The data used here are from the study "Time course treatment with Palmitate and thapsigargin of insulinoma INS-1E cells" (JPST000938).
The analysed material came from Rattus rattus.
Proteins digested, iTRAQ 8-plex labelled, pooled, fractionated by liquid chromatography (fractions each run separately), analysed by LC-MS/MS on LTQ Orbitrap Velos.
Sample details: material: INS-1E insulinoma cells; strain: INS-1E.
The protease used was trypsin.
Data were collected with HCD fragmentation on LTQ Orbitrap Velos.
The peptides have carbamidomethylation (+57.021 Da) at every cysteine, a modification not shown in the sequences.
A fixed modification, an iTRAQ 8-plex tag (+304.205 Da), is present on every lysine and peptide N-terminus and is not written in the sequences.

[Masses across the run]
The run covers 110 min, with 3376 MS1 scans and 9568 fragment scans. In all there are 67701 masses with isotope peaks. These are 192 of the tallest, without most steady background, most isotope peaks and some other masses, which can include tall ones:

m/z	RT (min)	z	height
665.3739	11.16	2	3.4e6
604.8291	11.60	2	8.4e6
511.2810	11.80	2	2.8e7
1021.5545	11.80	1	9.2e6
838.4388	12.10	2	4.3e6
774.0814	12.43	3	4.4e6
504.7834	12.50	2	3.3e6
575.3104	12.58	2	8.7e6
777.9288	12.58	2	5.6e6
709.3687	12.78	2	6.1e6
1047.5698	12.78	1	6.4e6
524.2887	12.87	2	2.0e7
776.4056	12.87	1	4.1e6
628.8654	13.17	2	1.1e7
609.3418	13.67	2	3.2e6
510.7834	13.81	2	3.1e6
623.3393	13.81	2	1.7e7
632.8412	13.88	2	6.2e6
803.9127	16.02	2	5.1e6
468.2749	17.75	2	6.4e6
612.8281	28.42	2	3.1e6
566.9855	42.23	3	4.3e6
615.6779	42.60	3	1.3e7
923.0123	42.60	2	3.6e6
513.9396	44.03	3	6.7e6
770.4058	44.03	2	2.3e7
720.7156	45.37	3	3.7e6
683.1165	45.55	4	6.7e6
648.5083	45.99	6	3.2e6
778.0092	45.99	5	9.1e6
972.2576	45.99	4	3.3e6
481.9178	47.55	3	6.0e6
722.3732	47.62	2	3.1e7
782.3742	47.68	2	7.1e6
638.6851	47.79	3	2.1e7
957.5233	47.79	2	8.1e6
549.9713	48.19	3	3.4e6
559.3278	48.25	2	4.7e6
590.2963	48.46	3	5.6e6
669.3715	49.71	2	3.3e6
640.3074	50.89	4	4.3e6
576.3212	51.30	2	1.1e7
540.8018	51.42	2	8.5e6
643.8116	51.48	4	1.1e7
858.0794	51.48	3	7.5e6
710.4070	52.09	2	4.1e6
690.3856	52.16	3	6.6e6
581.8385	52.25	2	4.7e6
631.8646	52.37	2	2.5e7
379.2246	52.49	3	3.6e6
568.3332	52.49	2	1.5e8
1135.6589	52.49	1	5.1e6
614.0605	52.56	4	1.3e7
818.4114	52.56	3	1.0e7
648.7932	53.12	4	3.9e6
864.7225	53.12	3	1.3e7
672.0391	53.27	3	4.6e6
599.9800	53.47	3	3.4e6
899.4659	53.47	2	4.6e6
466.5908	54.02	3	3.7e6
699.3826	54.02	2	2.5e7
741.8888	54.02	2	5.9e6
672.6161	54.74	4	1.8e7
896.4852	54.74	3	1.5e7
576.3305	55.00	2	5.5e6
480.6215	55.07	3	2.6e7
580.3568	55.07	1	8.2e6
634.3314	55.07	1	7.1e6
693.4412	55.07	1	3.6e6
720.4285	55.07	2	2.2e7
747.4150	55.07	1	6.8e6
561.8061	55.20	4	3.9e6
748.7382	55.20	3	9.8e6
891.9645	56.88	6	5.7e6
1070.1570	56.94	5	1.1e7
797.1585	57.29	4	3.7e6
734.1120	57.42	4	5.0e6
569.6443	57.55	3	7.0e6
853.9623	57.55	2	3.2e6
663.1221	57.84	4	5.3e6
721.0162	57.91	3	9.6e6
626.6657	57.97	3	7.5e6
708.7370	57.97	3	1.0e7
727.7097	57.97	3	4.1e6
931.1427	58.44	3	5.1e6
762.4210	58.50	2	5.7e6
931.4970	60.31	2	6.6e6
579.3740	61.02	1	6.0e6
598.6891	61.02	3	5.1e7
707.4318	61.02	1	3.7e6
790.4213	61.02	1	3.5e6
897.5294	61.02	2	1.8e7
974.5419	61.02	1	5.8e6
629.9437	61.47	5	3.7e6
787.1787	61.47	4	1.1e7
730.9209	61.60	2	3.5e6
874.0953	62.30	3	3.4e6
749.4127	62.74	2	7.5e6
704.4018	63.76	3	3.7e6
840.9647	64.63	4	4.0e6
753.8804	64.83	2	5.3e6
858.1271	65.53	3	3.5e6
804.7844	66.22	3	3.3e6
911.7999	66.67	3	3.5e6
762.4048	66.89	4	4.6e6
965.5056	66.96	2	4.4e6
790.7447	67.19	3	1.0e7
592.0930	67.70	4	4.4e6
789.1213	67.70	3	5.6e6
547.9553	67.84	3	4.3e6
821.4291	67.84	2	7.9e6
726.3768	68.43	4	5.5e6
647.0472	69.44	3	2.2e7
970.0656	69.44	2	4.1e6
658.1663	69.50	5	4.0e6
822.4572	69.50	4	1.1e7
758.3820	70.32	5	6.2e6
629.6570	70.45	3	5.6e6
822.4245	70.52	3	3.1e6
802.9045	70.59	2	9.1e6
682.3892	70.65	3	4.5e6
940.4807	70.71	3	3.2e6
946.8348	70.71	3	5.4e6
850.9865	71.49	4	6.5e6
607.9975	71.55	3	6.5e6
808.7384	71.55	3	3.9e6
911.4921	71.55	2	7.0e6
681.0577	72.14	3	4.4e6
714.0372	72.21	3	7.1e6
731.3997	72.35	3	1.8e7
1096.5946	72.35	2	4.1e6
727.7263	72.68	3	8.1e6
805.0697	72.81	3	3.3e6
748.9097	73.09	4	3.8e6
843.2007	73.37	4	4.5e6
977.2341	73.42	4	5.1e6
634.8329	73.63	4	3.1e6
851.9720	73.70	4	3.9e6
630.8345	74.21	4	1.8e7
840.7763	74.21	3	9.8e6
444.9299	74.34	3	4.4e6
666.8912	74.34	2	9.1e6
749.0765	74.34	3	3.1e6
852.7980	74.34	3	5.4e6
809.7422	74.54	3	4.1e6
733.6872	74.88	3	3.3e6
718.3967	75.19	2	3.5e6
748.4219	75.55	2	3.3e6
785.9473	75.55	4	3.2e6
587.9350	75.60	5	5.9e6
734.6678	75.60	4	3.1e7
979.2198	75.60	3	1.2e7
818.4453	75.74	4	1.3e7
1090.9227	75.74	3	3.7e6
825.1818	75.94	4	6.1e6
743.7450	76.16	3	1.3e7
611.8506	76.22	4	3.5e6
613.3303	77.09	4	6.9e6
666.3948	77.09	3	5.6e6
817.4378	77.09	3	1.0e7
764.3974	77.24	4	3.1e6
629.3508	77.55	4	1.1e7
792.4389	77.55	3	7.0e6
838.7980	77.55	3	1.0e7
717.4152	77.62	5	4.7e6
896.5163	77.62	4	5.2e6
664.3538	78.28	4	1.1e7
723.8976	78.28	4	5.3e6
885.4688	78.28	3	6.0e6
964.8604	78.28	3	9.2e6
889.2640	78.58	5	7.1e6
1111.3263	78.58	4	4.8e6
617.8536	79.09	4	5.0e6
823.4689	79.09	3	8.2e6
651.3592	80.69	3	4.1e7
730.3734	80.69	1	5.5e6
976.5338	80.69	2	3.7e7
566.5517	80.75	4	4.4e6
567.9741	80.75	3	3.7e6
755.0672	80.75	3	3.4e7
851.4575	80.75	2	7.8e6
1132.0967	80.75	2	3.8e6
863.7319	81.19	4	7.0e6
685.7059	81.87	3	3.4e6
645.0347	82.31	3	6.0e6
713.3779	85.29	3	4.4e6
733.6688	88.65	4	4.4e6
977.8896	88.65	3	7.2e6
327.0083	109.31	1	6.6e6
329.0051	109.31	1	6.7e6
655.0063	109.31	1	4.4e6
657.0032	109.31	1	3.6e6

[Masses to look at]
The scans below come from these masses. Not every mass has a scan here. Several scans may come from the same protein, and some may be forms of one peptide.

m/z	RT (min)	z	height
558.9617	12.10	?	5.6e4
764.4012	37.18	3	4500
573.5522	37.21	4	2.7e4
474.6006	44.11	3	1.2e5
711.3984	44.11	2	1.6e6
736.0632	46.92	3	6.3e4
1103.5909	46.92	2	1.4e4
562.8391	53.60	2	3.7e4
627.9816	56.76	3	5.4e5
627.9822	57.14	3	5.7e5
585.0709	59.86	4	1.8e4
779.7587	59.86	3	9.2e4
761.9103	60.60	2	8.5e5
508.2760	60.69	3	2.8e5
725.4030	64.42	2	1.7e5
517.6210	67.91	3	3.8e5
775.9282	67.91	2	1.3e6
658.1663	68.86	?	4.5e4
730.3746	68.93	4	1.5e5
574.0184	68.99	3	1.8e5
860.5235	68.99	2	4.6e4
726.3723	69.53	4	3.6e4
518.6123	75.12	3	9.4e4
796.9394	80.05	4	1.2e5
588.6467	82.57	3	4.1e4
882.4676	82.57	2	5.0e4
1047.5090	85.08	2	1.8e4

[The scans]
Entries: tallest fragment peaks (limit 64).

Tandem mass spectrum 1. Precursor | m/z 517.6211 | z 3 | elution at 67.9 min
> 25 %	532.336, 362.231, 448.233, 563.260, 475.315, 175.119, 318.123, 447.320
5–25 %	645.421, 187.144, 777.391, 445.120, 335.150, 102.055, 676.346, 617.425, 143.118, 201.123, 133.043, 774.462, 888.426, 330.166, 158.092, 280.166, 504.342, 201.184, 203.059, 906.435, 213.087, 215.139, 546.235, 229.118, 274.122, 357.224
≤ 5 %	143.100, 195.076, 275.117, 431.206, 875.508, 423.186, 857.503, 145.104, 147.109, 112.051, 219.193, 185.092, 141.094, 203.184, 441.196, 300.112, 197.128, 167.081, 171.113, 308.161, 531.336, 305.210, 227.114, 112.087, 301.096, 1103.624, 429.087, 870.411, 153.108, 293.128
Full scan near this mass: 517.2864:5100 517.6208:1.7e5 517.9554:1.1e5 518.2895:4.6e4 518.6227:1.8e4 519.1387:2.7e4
Annotation: 175.119 is y1; 335.150 is y2; 448.233 is y3; 563.260 is y4; 676.346 is y5; 777.391 is y6; 906.435 is y7; 362.231 is b1; 475.315 is b2; 532.336 is b3; 645.421 is b4; 774.462 is b5; 875.508 is b6; 1103.624 is b8; 158.092 is y1-NH3; 318.123 is y2-NH3; 431.206 is y3-NH3; 546.235 is y4-NH3; 330.166 is y5-NH3++; 888.426 is y7-H2O; 857.503 is b6-H2O; 447.320 is a2; 504.342 is a3; 617.425 is a4; 143.118 is LG-CO internal; 171.113 is LG internal; 187.144 is TL-CO internal; 197.128 is TL-H2O internal; 201.123 is LD-CO internal; 215.139 is TL internal; 229.118 is LD internal; 274.122 is IC internal; 102.055 is imm. E; 112.087 is imm. R-NH3; 133.043 is imm. C(cam); 305.210 is whole tag
Best hit: GLGLETLDICR
Match confidence: very strong, 99%
From: BAI1-associated protein 3 (Baiap3, A0ABK0LCH6, Rattus norvegicus)

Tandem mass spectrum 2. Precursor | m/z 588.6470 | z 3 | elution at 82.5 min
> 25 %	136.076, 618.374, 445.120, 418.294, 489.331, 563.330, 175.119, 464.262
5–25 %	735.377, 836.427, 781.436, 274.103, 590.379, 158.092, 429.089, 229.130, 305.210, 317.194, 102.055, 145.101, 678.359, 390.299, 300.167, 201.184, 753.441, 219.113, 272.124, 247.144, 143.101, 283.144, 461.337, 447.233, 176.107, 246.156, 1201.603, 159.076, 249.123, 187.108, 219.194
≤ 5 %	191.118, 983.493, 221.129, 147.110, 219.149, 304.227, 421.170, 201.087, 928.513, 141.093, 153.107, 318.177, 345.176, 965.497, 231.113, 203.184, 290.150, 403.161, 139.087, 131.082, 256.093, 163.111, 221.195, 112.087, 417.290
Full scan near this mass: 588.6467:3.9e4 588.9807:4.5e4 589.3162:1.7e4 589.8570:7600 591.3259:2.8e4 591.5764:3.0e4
Annotation: 175.119 is y1; 246.156 is y2; 317.194 is y3; 464.262 is y4; 563.330 is y5; 678.359 is y6; 735.377 is y7; 836.427 is y8; 983.493 is y9; 418.294 is b1; 489.331 is b2; 618.374 is b3; 781.436 is b4; 928.513 is b5; 1201.603 is b8; 158.092 is y1-NH3; 229.130 is y2-NH3; 300.167 is y3-NH3; 447.233 is y4-NH3; 390.299 is a1; 461.337 is a2; 590.379 is a3; 753.441 is a4; 131.082 is TG-CO internal; 159.076 is TG internal; 191.118 is FA-CO internal; 201.087 is AE internal; 219.113 is FA internal; 219.149 is VF-CO internal; 221.129 is FT-CO internal; 231.113 is FT-H2O internal; 247.144 is VF internal; 249.123 is FT internal; 256.093 is TGD-H2O internal; 272.124 is GDV internal; 274.103 is TGD internal; 290.150 is FAA internal; 318.177 is VFA internal; 421.170 is FTGD internal; 102.055 is imm. E; 112.087 is imm. R-NH3; 136.076 is imm. Y; 305.210 is whole tag
Best hit: LAEYFTGDVFAAR
Match confidence: very strong, 99%
From: Exportin-6 (Xpo6, A6I931, Rattus norvegicus)

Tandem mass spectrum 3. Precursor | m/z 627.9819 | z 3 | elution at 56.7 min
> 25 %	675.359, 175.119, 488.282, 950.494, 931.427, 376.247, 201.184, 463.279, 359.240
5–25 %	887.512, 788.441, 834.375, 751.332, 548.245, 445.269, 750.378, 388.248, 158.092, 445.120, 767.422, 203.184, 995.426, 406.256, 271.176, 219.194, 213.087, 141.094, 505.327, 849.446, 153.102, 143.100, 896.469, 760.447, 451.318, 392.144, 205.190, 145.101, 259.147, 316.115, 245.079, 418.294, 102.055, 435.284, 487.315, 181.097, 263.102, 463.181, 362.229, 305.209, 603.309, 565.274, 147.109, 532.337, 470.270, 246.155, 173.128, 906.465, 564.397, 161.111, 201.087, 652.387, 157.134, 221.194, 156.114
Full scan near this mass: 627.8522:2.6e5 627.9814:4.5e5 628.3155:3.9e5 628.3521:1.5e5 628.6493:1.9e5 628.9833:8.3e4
Annotation: 175.119 is y1; 246.155 is y2; 565.274 is y4; 751.332 is y6; 995.426 is y8; 376.247 is b1; 463.279 is b2; 675.359 is b4; 788.441 is b5; 887.512 is b6; 158.092 is y1-NH3; 548.245 is y4-NH3; 834.375 is y7-CH4SO; 931.427 is y8-CH4SO; 445.269 is b2-H2O; 435.284 is a2; 532.337 is a3; 760.447 is a5; 102.055 is imm. E; 305.209 is whole tag
Best hit: ASPDLVPM[Oxidation]GEW[Dioxidation]TAR
Match confidence: moderate, 75%
Other candidates: ASPDLVP[Oxidation]MGEW[Dioxidation]TAR, very weak, 10%
Same sequence; the site is what is uncertain.
From: AP-2 complex subunit alpha (Ap2a1, A0A8I6A4J2, Rattus norvegicus)

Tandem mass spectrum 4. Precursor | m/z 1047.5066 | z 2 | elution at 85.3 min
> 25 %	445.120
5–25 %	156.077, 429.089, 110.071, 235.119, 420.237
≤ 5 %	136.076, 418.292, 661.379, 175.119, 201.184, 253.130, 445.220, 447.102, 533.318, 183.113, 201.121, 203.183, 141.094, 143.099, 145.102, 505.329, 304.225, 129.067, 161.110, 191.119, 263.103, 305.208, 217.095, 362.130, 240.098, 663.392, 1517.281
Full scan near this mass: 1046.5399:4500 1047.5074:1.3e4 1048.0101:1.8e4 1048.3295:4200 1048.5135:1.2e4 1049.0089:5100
Annotation: no ion series assigned
Best hit: unknown

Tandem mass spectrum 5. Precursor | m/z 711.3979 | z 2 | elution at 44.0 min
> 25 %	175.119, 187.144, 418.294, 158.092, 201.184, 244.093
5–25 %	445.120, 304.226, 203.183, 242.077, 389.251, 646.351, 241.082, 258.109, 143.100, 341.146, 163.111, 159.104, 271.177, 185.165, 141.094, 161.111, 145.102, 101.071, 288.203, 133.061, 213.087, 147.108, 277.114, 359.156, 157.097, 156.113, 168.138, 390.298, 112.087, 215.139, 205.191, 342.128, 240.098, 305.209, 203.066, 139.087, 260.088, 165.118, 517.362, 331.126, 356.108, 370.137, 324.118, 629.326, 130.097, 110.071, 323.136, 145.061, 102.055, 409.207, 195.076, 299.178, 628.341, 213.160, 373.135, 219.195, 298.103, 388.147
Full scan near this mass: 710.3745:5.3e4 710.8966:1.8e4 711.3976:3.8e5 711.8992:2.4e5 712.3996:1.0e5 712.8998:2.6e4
Annotation: 175.119 is y1; 288.203 is y2; 389.251 is y3; 646.351 is y5; 418.294 is b1; 517.362 is b2; 158.092 is y1-NH3; 271.177 is y2-NH3; 628.341 is y5-H2O; 629.326 is y5-NH3; 390.298 is a1; 242.077 is GSD-H2O internal; 260.088 is GSD internal; 331.126 is SDQ internal; 341.146 is QET-H2O internal; 359.156 is QET internal; 373.135 is DQE internal; 388.147 is GSDQ internal; 101.071 is imm. Q; 102.055 is imm. E; 112.087 is imm. R-NH3; 305.209 is whole tag
Best hit: LVGSDQETLR
Match confidence: very strong, 99%
From: Mitochondrial adenyl nucleotide antiporter SLC25A25 (Slc25a25, Q8K3P6, Rattus norvegicus)

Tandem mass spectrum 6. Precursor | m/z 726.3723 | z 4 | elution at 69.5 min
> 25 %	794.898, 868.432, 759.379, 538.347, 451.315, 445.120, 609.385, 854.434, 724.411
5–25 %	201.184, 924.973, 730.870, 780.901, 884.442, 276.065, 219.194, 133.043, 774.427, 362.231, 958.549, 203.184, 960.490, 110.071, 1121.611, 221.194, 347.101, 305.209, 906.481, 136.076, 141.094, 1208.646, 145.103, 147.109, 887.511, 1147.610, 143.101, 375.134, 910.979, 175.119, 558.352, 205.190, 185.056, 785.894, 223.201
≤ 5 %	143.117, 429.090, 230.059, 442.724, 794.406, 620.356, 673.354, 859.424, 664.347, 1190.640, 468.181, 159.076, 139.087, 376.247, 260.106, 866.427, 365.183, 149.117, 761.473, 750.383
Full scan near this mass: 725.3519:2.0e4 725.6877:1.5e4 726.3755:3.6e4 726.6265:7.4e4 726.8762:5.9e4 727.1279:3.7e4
Annotation: 451.315 is y1; 538.347 is y2; 609.385 is y3; 724.411 is y4; 884.442 is y5; 442.724 is y5++; 362.231 is b1; 558.352 is b3; 774.427 is b5; 887.511 is b6; 958.549 is b7; 1121.611 is b8; 1208.646 is b9; 673.354 is b10++; 730.870 is b11++; 759.379 is b12++; 794.898 is b13++; 868.432 is b14++; 924.973 is b15++; 960.490 is b16++; 866.427 is y5-H2O; 1190.640 is b9-H2O; 664.347 is b10-H2O++; 785.894 is b13-H2O++; 859.424 is b14-H2O++; 159.076 is AS internal; 260.106 is VC internal; 276.065 is CD internal; 347.101 is CDA internal; 375.134 is VCD internal; 110.071 is imm. H; 133.043 is imm. C(cam); 136.076 is imm. Y; 305.209 is whole tag
Best hit: GPVTDLAYSHDGAFLAVCDASK
Match confidence: very strong, 99%
From: WD repeat-containing protein 1 (Wdr1, Q5RKI0, Rattus norvegicus)

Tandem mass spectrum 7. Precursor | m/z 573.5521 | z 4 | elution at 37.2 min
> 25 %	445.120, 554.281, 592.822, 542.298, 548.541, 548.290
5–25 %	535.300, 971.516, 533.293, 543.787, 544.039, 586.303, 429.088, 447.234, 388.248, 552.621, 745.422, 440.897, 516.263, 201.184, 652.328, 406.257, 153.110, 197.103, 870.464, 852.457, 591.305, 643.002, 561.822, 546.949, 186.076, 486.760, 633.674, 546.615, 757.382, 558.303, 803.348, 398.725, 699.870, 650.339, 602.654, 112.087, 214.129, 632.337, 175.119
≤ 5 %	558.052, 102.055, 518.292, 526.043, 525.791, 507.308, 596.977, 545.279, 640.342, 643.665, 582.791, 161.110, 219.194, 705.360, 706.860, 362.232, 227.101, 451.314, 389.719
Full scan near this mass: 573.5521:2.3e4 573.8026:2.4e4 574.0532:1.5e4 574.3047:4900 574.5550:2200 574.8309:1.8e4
Annotation: 632.337 is y5; 745.422 is y6; 971.516 is y8; 592.822 is y10++; 650.339 is y11++; 699.870 is y12++; 757.382 is y13++; 586.303 is y15+++; 406.257 is b1; 535.300 is b2; 389.719 is b4++; 447.234 is b5++; 554.281 is b7++; 582.791 is b8++; 440.897 is b9+++; 516.263 is b11+++; 102.055 is y1-H2O; 545.279 is b7-H2O++; 652.328 is b9-NH3++; 507.308 is a2; 112.087 is imm. R-NH3
Best hit: TESRDVDGRPEIQRLDT
Match confidence: very strong, 99%
From: CKLF-like MARVEL transmembrane domain containing 4 (Cmtm4, A0ABK0L8K2, Rattus norvegicus)

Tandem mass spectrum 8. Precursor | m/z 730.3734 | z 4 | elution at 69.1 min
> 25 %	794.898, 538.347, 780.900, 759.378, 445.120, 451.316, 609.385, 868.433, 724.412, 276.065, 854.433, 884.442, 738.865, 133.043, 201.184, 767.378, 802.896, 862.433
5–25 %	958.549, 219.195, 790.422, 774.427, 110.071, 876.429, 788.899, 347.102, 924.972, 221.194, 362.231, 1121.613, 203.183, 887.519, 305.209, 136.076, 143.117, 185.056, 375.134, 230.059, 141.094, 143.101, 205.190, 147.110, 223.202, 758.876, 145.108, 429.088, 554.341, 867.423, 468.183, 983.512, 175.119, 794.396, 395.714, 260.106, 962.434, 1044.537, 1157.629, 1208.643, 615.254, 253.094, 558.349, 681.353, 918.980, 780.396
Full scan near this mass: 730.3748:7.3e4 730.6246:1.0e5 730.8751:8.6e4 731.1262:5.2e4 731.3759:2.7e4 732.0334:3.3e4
Relative to scan 6, the neutral mass is about 16.00 Da heavier. The peaks in common include that scan's b7, b8, b9, y1, y2, y3, y4 and y5. Moved by the same mass, divided by the ion's charge: scan 6's b10++ to 681.353, b11++ to 738.865, b12++ to 767.378, b13++ to 802.896, b14++ to 876.429.
Annotation: 451.316 is y1; 538.347 is y2; 609.385 is y3; 724.412 is y4; 884.442 is y5; 983.512 is y6; 362.231 is b1; 558.349 is b3; 774.427 is b5; 887.519 is b6; 958.549 is b7; 1121.613 is b8; 1208.643 is b9; 681.353 is b10++; 738.865 is b11++; 767.378 is b12++; 802.896 is b13++; 876.429 is b14++; 867.423 is y5-NH3; 347.102 is CDA internal; 375.134 is VCD internal; 110.071 is imm. H; 133.043 is imm. C(cam); 136.076 is imm. Y; 305.209 is whole tag
Best hit: GPVTDLAYSH[Oxidation]DGAFLAVCDASK
Match confidence: strong, 85%
From: WD repeat-containing protein 1 (Wdr1, Q5RKI0, Rattus norvegicus)

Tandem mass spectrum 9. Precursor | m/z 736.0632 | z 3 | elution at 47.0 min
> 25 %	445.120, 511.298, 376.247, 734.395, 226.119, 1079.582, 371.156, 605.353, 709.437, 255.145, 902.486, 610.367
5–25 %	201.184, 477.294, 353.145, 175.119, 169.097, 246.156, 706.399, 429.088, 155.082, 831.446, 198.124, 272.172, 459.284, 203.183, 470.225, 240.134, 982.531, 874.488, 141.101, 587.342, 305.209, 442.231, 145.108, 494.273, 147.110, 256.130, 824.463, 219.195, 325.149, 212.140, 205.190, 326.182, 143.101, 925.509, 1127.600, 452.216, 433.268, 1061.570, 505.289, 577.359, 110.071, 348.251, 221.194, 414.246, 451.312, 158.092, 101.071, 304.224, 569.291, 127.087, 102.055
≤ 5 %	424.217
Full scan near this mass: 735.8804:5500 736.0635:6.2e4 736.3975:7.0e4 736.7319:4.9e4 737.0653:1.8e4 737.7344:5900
Annotation: 175.119 is y1; 272.172 is y2; 414.246 is y4; 511.298 is y5; 610.367 is y6; 709.437 is y7; 824.463 is y8; 925.509 is y9; 982.531 is y10; 1079.582 is y11; 376.247 is b1; 477.294 is b2; 605.353 is b3; 734.395 is b4; 831.446 is b5; 902.486 is b6; 1127.600 is b8; 158.092 is y1-NH3; 255.145 is y2-NH3; 326.182 is y3-NH3; 494.273 is y5-NH3; 1061.570 is y11-H2O; 459.284 is b2-H2O; 587.342 is b3-H2O; 348.251 is a1; 577.359 is a3; 706.399 is a4; 874.488 is a6; 127.087 is PG-CO internal; 141.101 is PA-CO internal; 155.082 is PG internal; 169.097 is PA internal; 198.124 is PQ-CO internal; 226.119 is PQ internal; 240.134 is PAA internal; 256.130 is PGT internal; 371.156 is PGTD internal; 470.225 is PGTDV internal; 569.291 is PGTDVV internal; 101.071 is imm. Q; 102.055 is imm. E; 305.209 is whole tag
Best hit: ATQEPAPQPGTDVVPAAPR
Match confidence: very strong, 99%
From: FLYWCH-type zinc finger-containing protein 1 (rCG_33321, A6HCM1, Rattus norvegicus)

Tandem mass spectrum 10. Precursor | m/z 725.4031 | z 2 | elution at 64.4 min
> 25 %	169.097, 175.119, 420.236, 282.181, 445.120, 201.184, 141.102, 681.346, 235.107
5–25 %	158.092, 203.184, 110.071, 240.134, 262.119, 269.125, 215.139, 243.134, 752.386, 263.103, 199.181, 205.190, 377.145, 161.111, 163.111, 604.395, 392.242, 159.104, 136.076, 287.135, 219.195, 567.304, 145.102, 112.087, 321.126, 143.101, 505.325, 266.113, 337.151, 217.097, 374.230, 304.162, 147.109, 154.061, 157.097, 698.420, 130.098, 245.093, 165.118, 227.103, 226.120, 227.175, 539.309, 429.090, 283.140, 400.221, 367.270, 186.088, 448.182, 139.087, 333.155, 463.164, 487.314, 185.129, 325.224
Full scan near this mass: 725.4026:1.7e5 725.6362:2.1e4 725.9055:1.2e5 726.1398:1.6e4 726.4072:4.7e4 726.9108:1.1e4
Annotation: 175.119 is y1; 304.162 is y2; 698.420 is y6; 420.236 is b1; 567.304 is b2; 681.346 is b3; 752.386 is b4; 158.092 is y1-NH3; 287.135 is y2-NH3; 400.221 is y3-NH3; 392.242 is a1; 539.309 is a2; 240.134 is APA internal; 282.181 is PAL internal; 283.140 is NAP internal; 333.155 is FNA internal; 112.087 is imm. R-NH3
Best hit: DFNAPALLER
Match confidence: very strong, 99%
From: Flt3-interacting zinc finger protein 1 (Fiz1, A6KNR1, Rattus norvegicus)

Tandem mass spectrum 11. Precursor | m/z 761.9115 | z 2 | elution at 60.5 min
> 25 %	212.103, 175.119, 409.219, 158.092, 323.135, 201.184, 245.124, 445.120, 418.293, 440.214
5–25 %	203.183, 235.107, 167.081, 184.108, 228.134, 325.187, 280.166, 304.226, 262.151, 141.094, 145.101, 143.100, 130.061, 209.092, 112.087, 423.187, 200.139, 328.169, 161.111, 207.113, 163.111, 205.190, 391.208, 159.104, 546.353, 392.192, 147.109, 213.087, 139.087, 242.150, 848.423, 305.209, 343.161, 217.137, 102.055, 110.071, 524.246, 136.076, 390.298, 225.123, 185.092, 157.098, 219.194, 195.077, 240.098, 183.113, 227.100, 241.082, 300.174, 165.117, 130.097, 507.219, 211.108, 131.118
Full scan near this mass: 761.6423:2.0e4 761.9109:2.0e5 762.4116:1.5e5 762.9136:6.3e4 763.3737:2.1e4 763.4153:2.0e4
Annotation: 175.119 is y1; 262.151 is y2; 409.219 is y3; 524.246 is y4; 848.423 is y7; 418.293 is b1; 546.353 is b2; 158.092 is y1-NH3; 245.124 is y2-NH3; 391.208 is y3-H2O; 392.192 is y3-NH3; 507.219 is y4-NH3; 390.298 is a1; 325.187 is PNL internal; 343.161 is NLD internal; 440.214 is PNLD internal; 102.055 is imm. E; 112.087 is imm. R-NH3; 305.209 is whole tag
Best hit: LQEPNLDFSR
Match confidence: very strong, 99%
From: Nucleoporin 205 (Nup205, A0A8I5ZJ67, Rattus norvegicus)

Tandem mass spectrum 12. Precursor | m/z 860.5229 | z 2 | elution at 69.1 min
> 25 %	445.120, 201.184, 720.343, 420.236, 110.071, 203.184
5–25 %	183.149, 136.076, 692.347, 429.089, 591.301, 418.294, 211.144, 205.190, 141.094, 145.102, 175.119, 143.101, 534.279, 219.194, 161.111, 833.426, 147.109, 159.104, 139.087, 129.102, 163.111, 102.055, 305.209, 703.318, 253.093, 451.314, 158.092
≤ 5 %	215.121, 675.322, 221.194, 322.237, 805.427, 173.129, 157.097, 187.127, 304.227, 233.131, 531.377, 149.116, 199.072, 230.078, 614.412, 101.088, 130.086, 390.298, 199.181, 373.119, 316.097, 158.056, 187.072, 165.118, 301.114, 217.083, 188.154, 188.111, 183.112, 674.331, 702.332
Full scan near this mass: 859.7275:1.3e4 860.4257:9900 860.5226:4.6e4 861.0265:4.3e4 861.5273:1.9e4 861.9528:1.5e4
Annotation: 451.314 is y1; 420.236 is b1; 534.279 is b2; 591.301 is b3; 720.343 is b4; 833.426 is b5; 702.332 is b4-H2O; 703.318 is b4-NH3; 692.347 is a4; 805.427 is a5; 102.055 is imm. E; 305.209 is whole tag
Best hit: DNGELLPILK
Match confidence: very strong, 99%
From: Glutaredoxin-3 (Glrx3, Q9JLZ1, Rattus norvegicus)

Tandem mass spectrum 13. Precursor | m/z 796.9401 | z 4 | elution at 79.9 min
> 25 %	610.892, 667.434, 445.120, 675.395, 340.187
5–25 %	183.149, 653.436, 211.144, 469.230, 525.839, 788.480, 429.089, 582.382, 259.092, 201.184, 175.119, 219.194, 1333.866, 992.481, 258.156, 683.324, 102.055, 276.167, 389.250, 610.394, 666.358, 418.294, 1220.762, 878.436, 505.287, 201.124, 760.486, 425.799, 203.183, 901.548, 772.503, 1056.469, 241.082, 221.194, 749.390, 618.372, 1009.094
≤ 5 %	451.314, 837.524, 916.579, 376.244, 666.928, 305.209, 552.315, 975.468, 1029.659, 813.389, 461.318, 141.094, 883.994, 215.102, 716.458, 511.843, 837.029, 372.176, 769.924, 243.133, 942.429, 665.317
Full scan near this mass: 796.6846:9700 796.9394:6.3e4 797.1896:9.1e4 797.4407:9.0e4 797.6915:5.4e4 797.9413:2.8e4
Annotation: 175.119 is y1; 276.167 is y2; 389.250 is y3; 552.315 is y4; 666.358 is y5; 813.389 is y6; 942.429 is y7; 1056.469 is y8; 418.294 is b1; 425.799 is b2++; 461.318 is b3++; 525.839 is b4++; 582.382 is b5++; 1220.762 is b6; 610.892 is b6++; 1333.866 is b7; 667.434 is b7++; 772.503 is b9++; 837.029 is b10++; 901.548 is b11++; 258.156 is y2-H2O; 749.390 is y6-CH4SO; 878.436 is y7-CH4SO; 992.481 is y8-CH4SO; 683.324 is y11-H2O++; 183.149 is IP-CO internal; 211.144 is IP internal; 215.102 is VD internal; 241.082 is EE-H2O internal; 243.133 is EL internal; 259.092 is EE internal; 340.187 is PLE internal; 372.176 is LEE internal; 469.230 is PLEE internal; 102.055 is imm. E; 305.209 is whole tag; 837.524 is b10++ iso1
Best hit: LKAELGIPLEEVDLNEM[Oxidation]NYLTR
Match confidence: very strong, 99%
From: Isopentenyl-diphosphate Delta-isomerase 1 (Idi1, O35760, Rattus norvegicus)

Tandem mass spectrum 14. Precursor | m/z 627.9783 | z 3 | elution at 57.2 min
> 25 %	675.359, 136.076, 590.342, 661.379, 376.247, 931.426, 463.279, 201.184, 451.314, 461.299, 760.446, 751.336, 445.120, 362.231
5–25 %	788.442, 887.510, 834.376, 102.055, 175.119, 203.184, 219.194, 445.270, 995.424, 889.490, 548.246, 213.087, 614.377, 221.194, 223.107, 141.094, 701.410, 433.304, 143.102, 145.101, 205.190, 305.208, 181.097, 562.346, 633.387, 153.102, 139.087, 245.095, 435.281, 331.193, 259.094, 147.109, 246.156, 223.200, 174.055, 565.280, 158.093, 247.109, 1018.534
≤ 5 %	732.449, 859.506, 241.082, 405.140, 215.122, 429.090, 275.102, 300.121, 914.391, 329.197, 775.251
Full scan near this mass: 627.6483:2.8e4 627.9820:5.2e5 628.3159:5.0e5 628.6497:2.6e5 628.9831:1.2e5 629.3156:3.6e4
Annotation: 175.119 is y1; 246.156 is y2; 565.280 is y4; 751.336 is y6; 995.424 is y8; 376.247 is b1; 463.279 is b2; 675.359 is b4; 788.442 is b5; 887.510 is b6; 158.093 is y1-NH3; 329.197 is y3-H2O; 548.246 is y4-NH3; 834.376 is y7-CH4SO; 931.426 is y8-CH4SO; 445.270 is b2-H2O; 435.281 is a2; 760.446 is a5; 859.506 is a6; 300.121 is SPD internal; 405.140 is GEW[Dioxidation] internal; 102.055 is imm. E; 305.208 is whole tag
Best hit: ASPDLVPM[Oxidation]GEW[Dioxidation]TAR
Match confidence: moderate, 75%
Other candidates: ASPDLVP[Oxidation]MGEW[Dioxidation]TAR, very weak, 10%
Same sequence; the site is what is uncertain.
From: AP-2 complex subunit alpha (Ap2a1, A0A8I6A4J2, Rattus norvegicus)

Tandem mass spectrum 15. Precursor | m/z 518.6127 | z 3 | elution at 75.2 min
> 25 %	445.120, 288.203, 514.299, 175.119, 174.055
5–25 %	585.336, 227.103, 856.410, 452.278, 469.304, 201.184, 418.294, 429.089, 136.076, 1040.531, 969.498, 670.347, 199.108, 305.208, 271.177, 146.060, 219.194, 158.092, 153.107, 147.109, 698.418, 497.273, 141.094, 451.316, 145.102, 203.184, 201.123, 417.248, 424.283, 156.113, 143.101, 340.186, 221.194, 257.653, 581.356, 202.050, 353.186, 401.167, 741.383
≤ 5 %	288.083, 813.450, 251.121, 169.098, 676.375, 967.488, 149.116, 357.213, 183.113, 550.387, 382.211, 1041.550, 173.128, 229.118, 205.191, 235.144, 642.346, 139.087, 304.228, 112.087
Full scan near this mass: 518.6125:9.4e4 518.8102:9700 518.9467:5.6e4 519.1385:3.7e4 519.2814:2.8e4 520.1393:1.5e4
Annotation: no ion series assigned
Best hit: none found

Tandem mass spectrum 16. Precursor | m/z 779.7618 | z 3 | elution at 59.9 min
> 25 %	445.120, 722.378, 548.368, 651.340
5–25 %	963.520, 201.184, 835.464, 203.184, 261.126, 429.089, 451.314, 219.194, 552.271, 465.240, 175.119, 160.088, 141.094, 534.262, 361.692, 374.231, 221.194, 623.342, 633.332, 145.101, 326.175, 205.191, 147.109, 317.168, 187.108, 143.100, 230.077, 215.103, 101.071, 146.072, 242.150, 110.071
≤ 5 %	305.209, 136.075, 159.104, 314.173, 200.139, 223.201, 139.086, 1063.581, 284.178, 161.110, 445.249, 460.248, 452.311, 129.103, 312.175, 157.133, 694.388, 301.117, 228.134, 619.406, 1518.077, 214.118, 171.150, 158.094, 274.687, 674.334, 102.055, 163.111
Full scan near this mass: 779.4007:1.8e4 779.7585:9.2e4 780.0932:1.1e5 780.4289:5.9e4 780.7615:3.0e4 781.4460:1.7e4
Annotation: 451.314 is y1; 548.368 is y2; 274.687 is y2++; 619.406 is y3; 465.240 is b1; 552.271 is b2; 651.340 is b3; 722.378 is b4; 835.464 is b5; 963.520 is b6; 534.262 is b2-H2O; 633.332 is b3-H2O; 623.342 is a3; 694.388 is a4; 301.117 is DNA internal; 314.173 is VVD internal; 101.071 is imm. Q; 305.209 is whole tag; 452.311 is y1 iso1
Best hit: CSVAIQVVDVNDNAPK
Match confidence: very strong, 99%
From: RCG49561 (Pcdhb10, A6J366, Rattus norvegicus)

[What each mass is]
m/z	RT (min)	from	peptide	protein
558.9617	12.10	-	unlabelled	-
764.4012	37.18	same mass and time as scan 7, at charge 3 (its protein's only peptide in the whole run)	TESRDVDGRPEIQRLDT	Cmtm4 (rests on one peptide)
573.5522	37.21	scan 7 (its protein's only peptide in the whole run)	TESRDVDGRPEIQRLDT	Cmtm4 (rests on one peptide)
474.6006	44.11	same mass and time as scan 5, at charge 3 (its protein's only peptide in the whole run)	LVGSDQETLR	Slc25a25 (rests on one peptide)
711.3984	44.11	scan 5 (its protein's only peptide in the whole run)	LVGSDQETLR	Slc25a25 (rests on one peptide)
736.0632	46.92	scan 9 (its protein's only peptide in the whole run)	ATQEPAPQPGTDVVPAAPR	FLYWCH-type zinc finger-containing protein 1 (A6HCM1) (rests on one peptide)
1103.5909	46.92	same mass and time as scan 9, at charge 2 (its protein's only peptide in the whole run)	ATQEPAPQPGTDVVPAAPR	FLYWCH-type zinc finger-containing protein 1 (A6HCM1) (rests on one peptide)
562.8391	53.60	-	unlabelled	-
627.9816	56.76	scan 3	ASPDLVPM[Oxidation]GEW[Dioxidation]TAR (site uncertain)	Ap2a1
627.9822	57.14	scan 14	ASPDLVPM[Oxidation]GEW[Dioxidation]TAR (site uncertain)	Ap2a1
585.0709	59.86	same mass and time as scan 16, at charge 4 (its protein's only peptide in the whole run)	CSVAIQVVDVNDNAPK	Pcdhb10 (rests on one peptide)
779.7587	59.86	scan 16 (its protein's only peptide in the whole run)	CSVAIQVVDVNDNAPK	Pcdhb10 (rests on one peptide)
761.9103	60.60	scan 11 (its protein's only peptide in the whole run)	LQEPNLDFSR	Nup205 (rests on one peptide)
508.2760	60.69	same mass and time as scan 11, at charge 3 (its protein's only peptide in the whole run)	LQEPNLDFSR	Nup205 (rests on one peptide)
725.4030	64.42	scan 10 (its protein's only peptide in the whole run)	DFNAPALLER	Fiz1 (rests on one peptide)
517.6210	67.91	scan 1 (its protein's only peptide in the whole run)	GLGLETLDICR	Baiap3 (rests on one peptide)
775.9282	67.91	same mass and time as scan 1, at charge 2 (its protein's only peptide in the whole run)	GLGLETLDICR	Baiap3 (rests on one peptide)
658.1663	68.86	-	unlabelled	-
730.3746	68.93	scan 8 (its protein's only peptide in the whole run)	GPVTDLAYSH[Oxidation]DGAFLAVCDASK	Wdr1 (rests on one peptide)
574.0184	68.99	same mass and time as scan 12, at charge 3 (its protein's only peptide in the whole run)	DNGELLPILK	Glrx3 (rests on one peptide)
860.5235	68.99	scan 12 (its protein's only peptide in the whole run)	DNGELLPILK	Glrx3 (rests on one peptide)
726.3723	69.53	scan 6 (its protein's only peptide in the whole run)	GPVTDLAYSHDGAFLAVCDASK	Wdr1 (rests on one peptide)
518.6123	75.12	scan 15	unlabelled	-
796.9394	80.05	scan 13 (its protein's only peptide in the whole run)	LKAELGIPLEEVDLNEM[Oxidation]NYLTR	Idi1 (rests on one peptide)
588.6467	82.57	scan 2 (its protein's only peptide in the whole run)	LAEYFTGDVFAAR	Xpo6 (rests on one peptide)
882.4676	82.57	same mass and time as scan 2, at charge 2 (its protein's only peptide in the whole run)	LAEYFTGDVFAAR	Xpo6 (rests on one peptide)
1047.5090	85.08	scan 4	unlabelled	-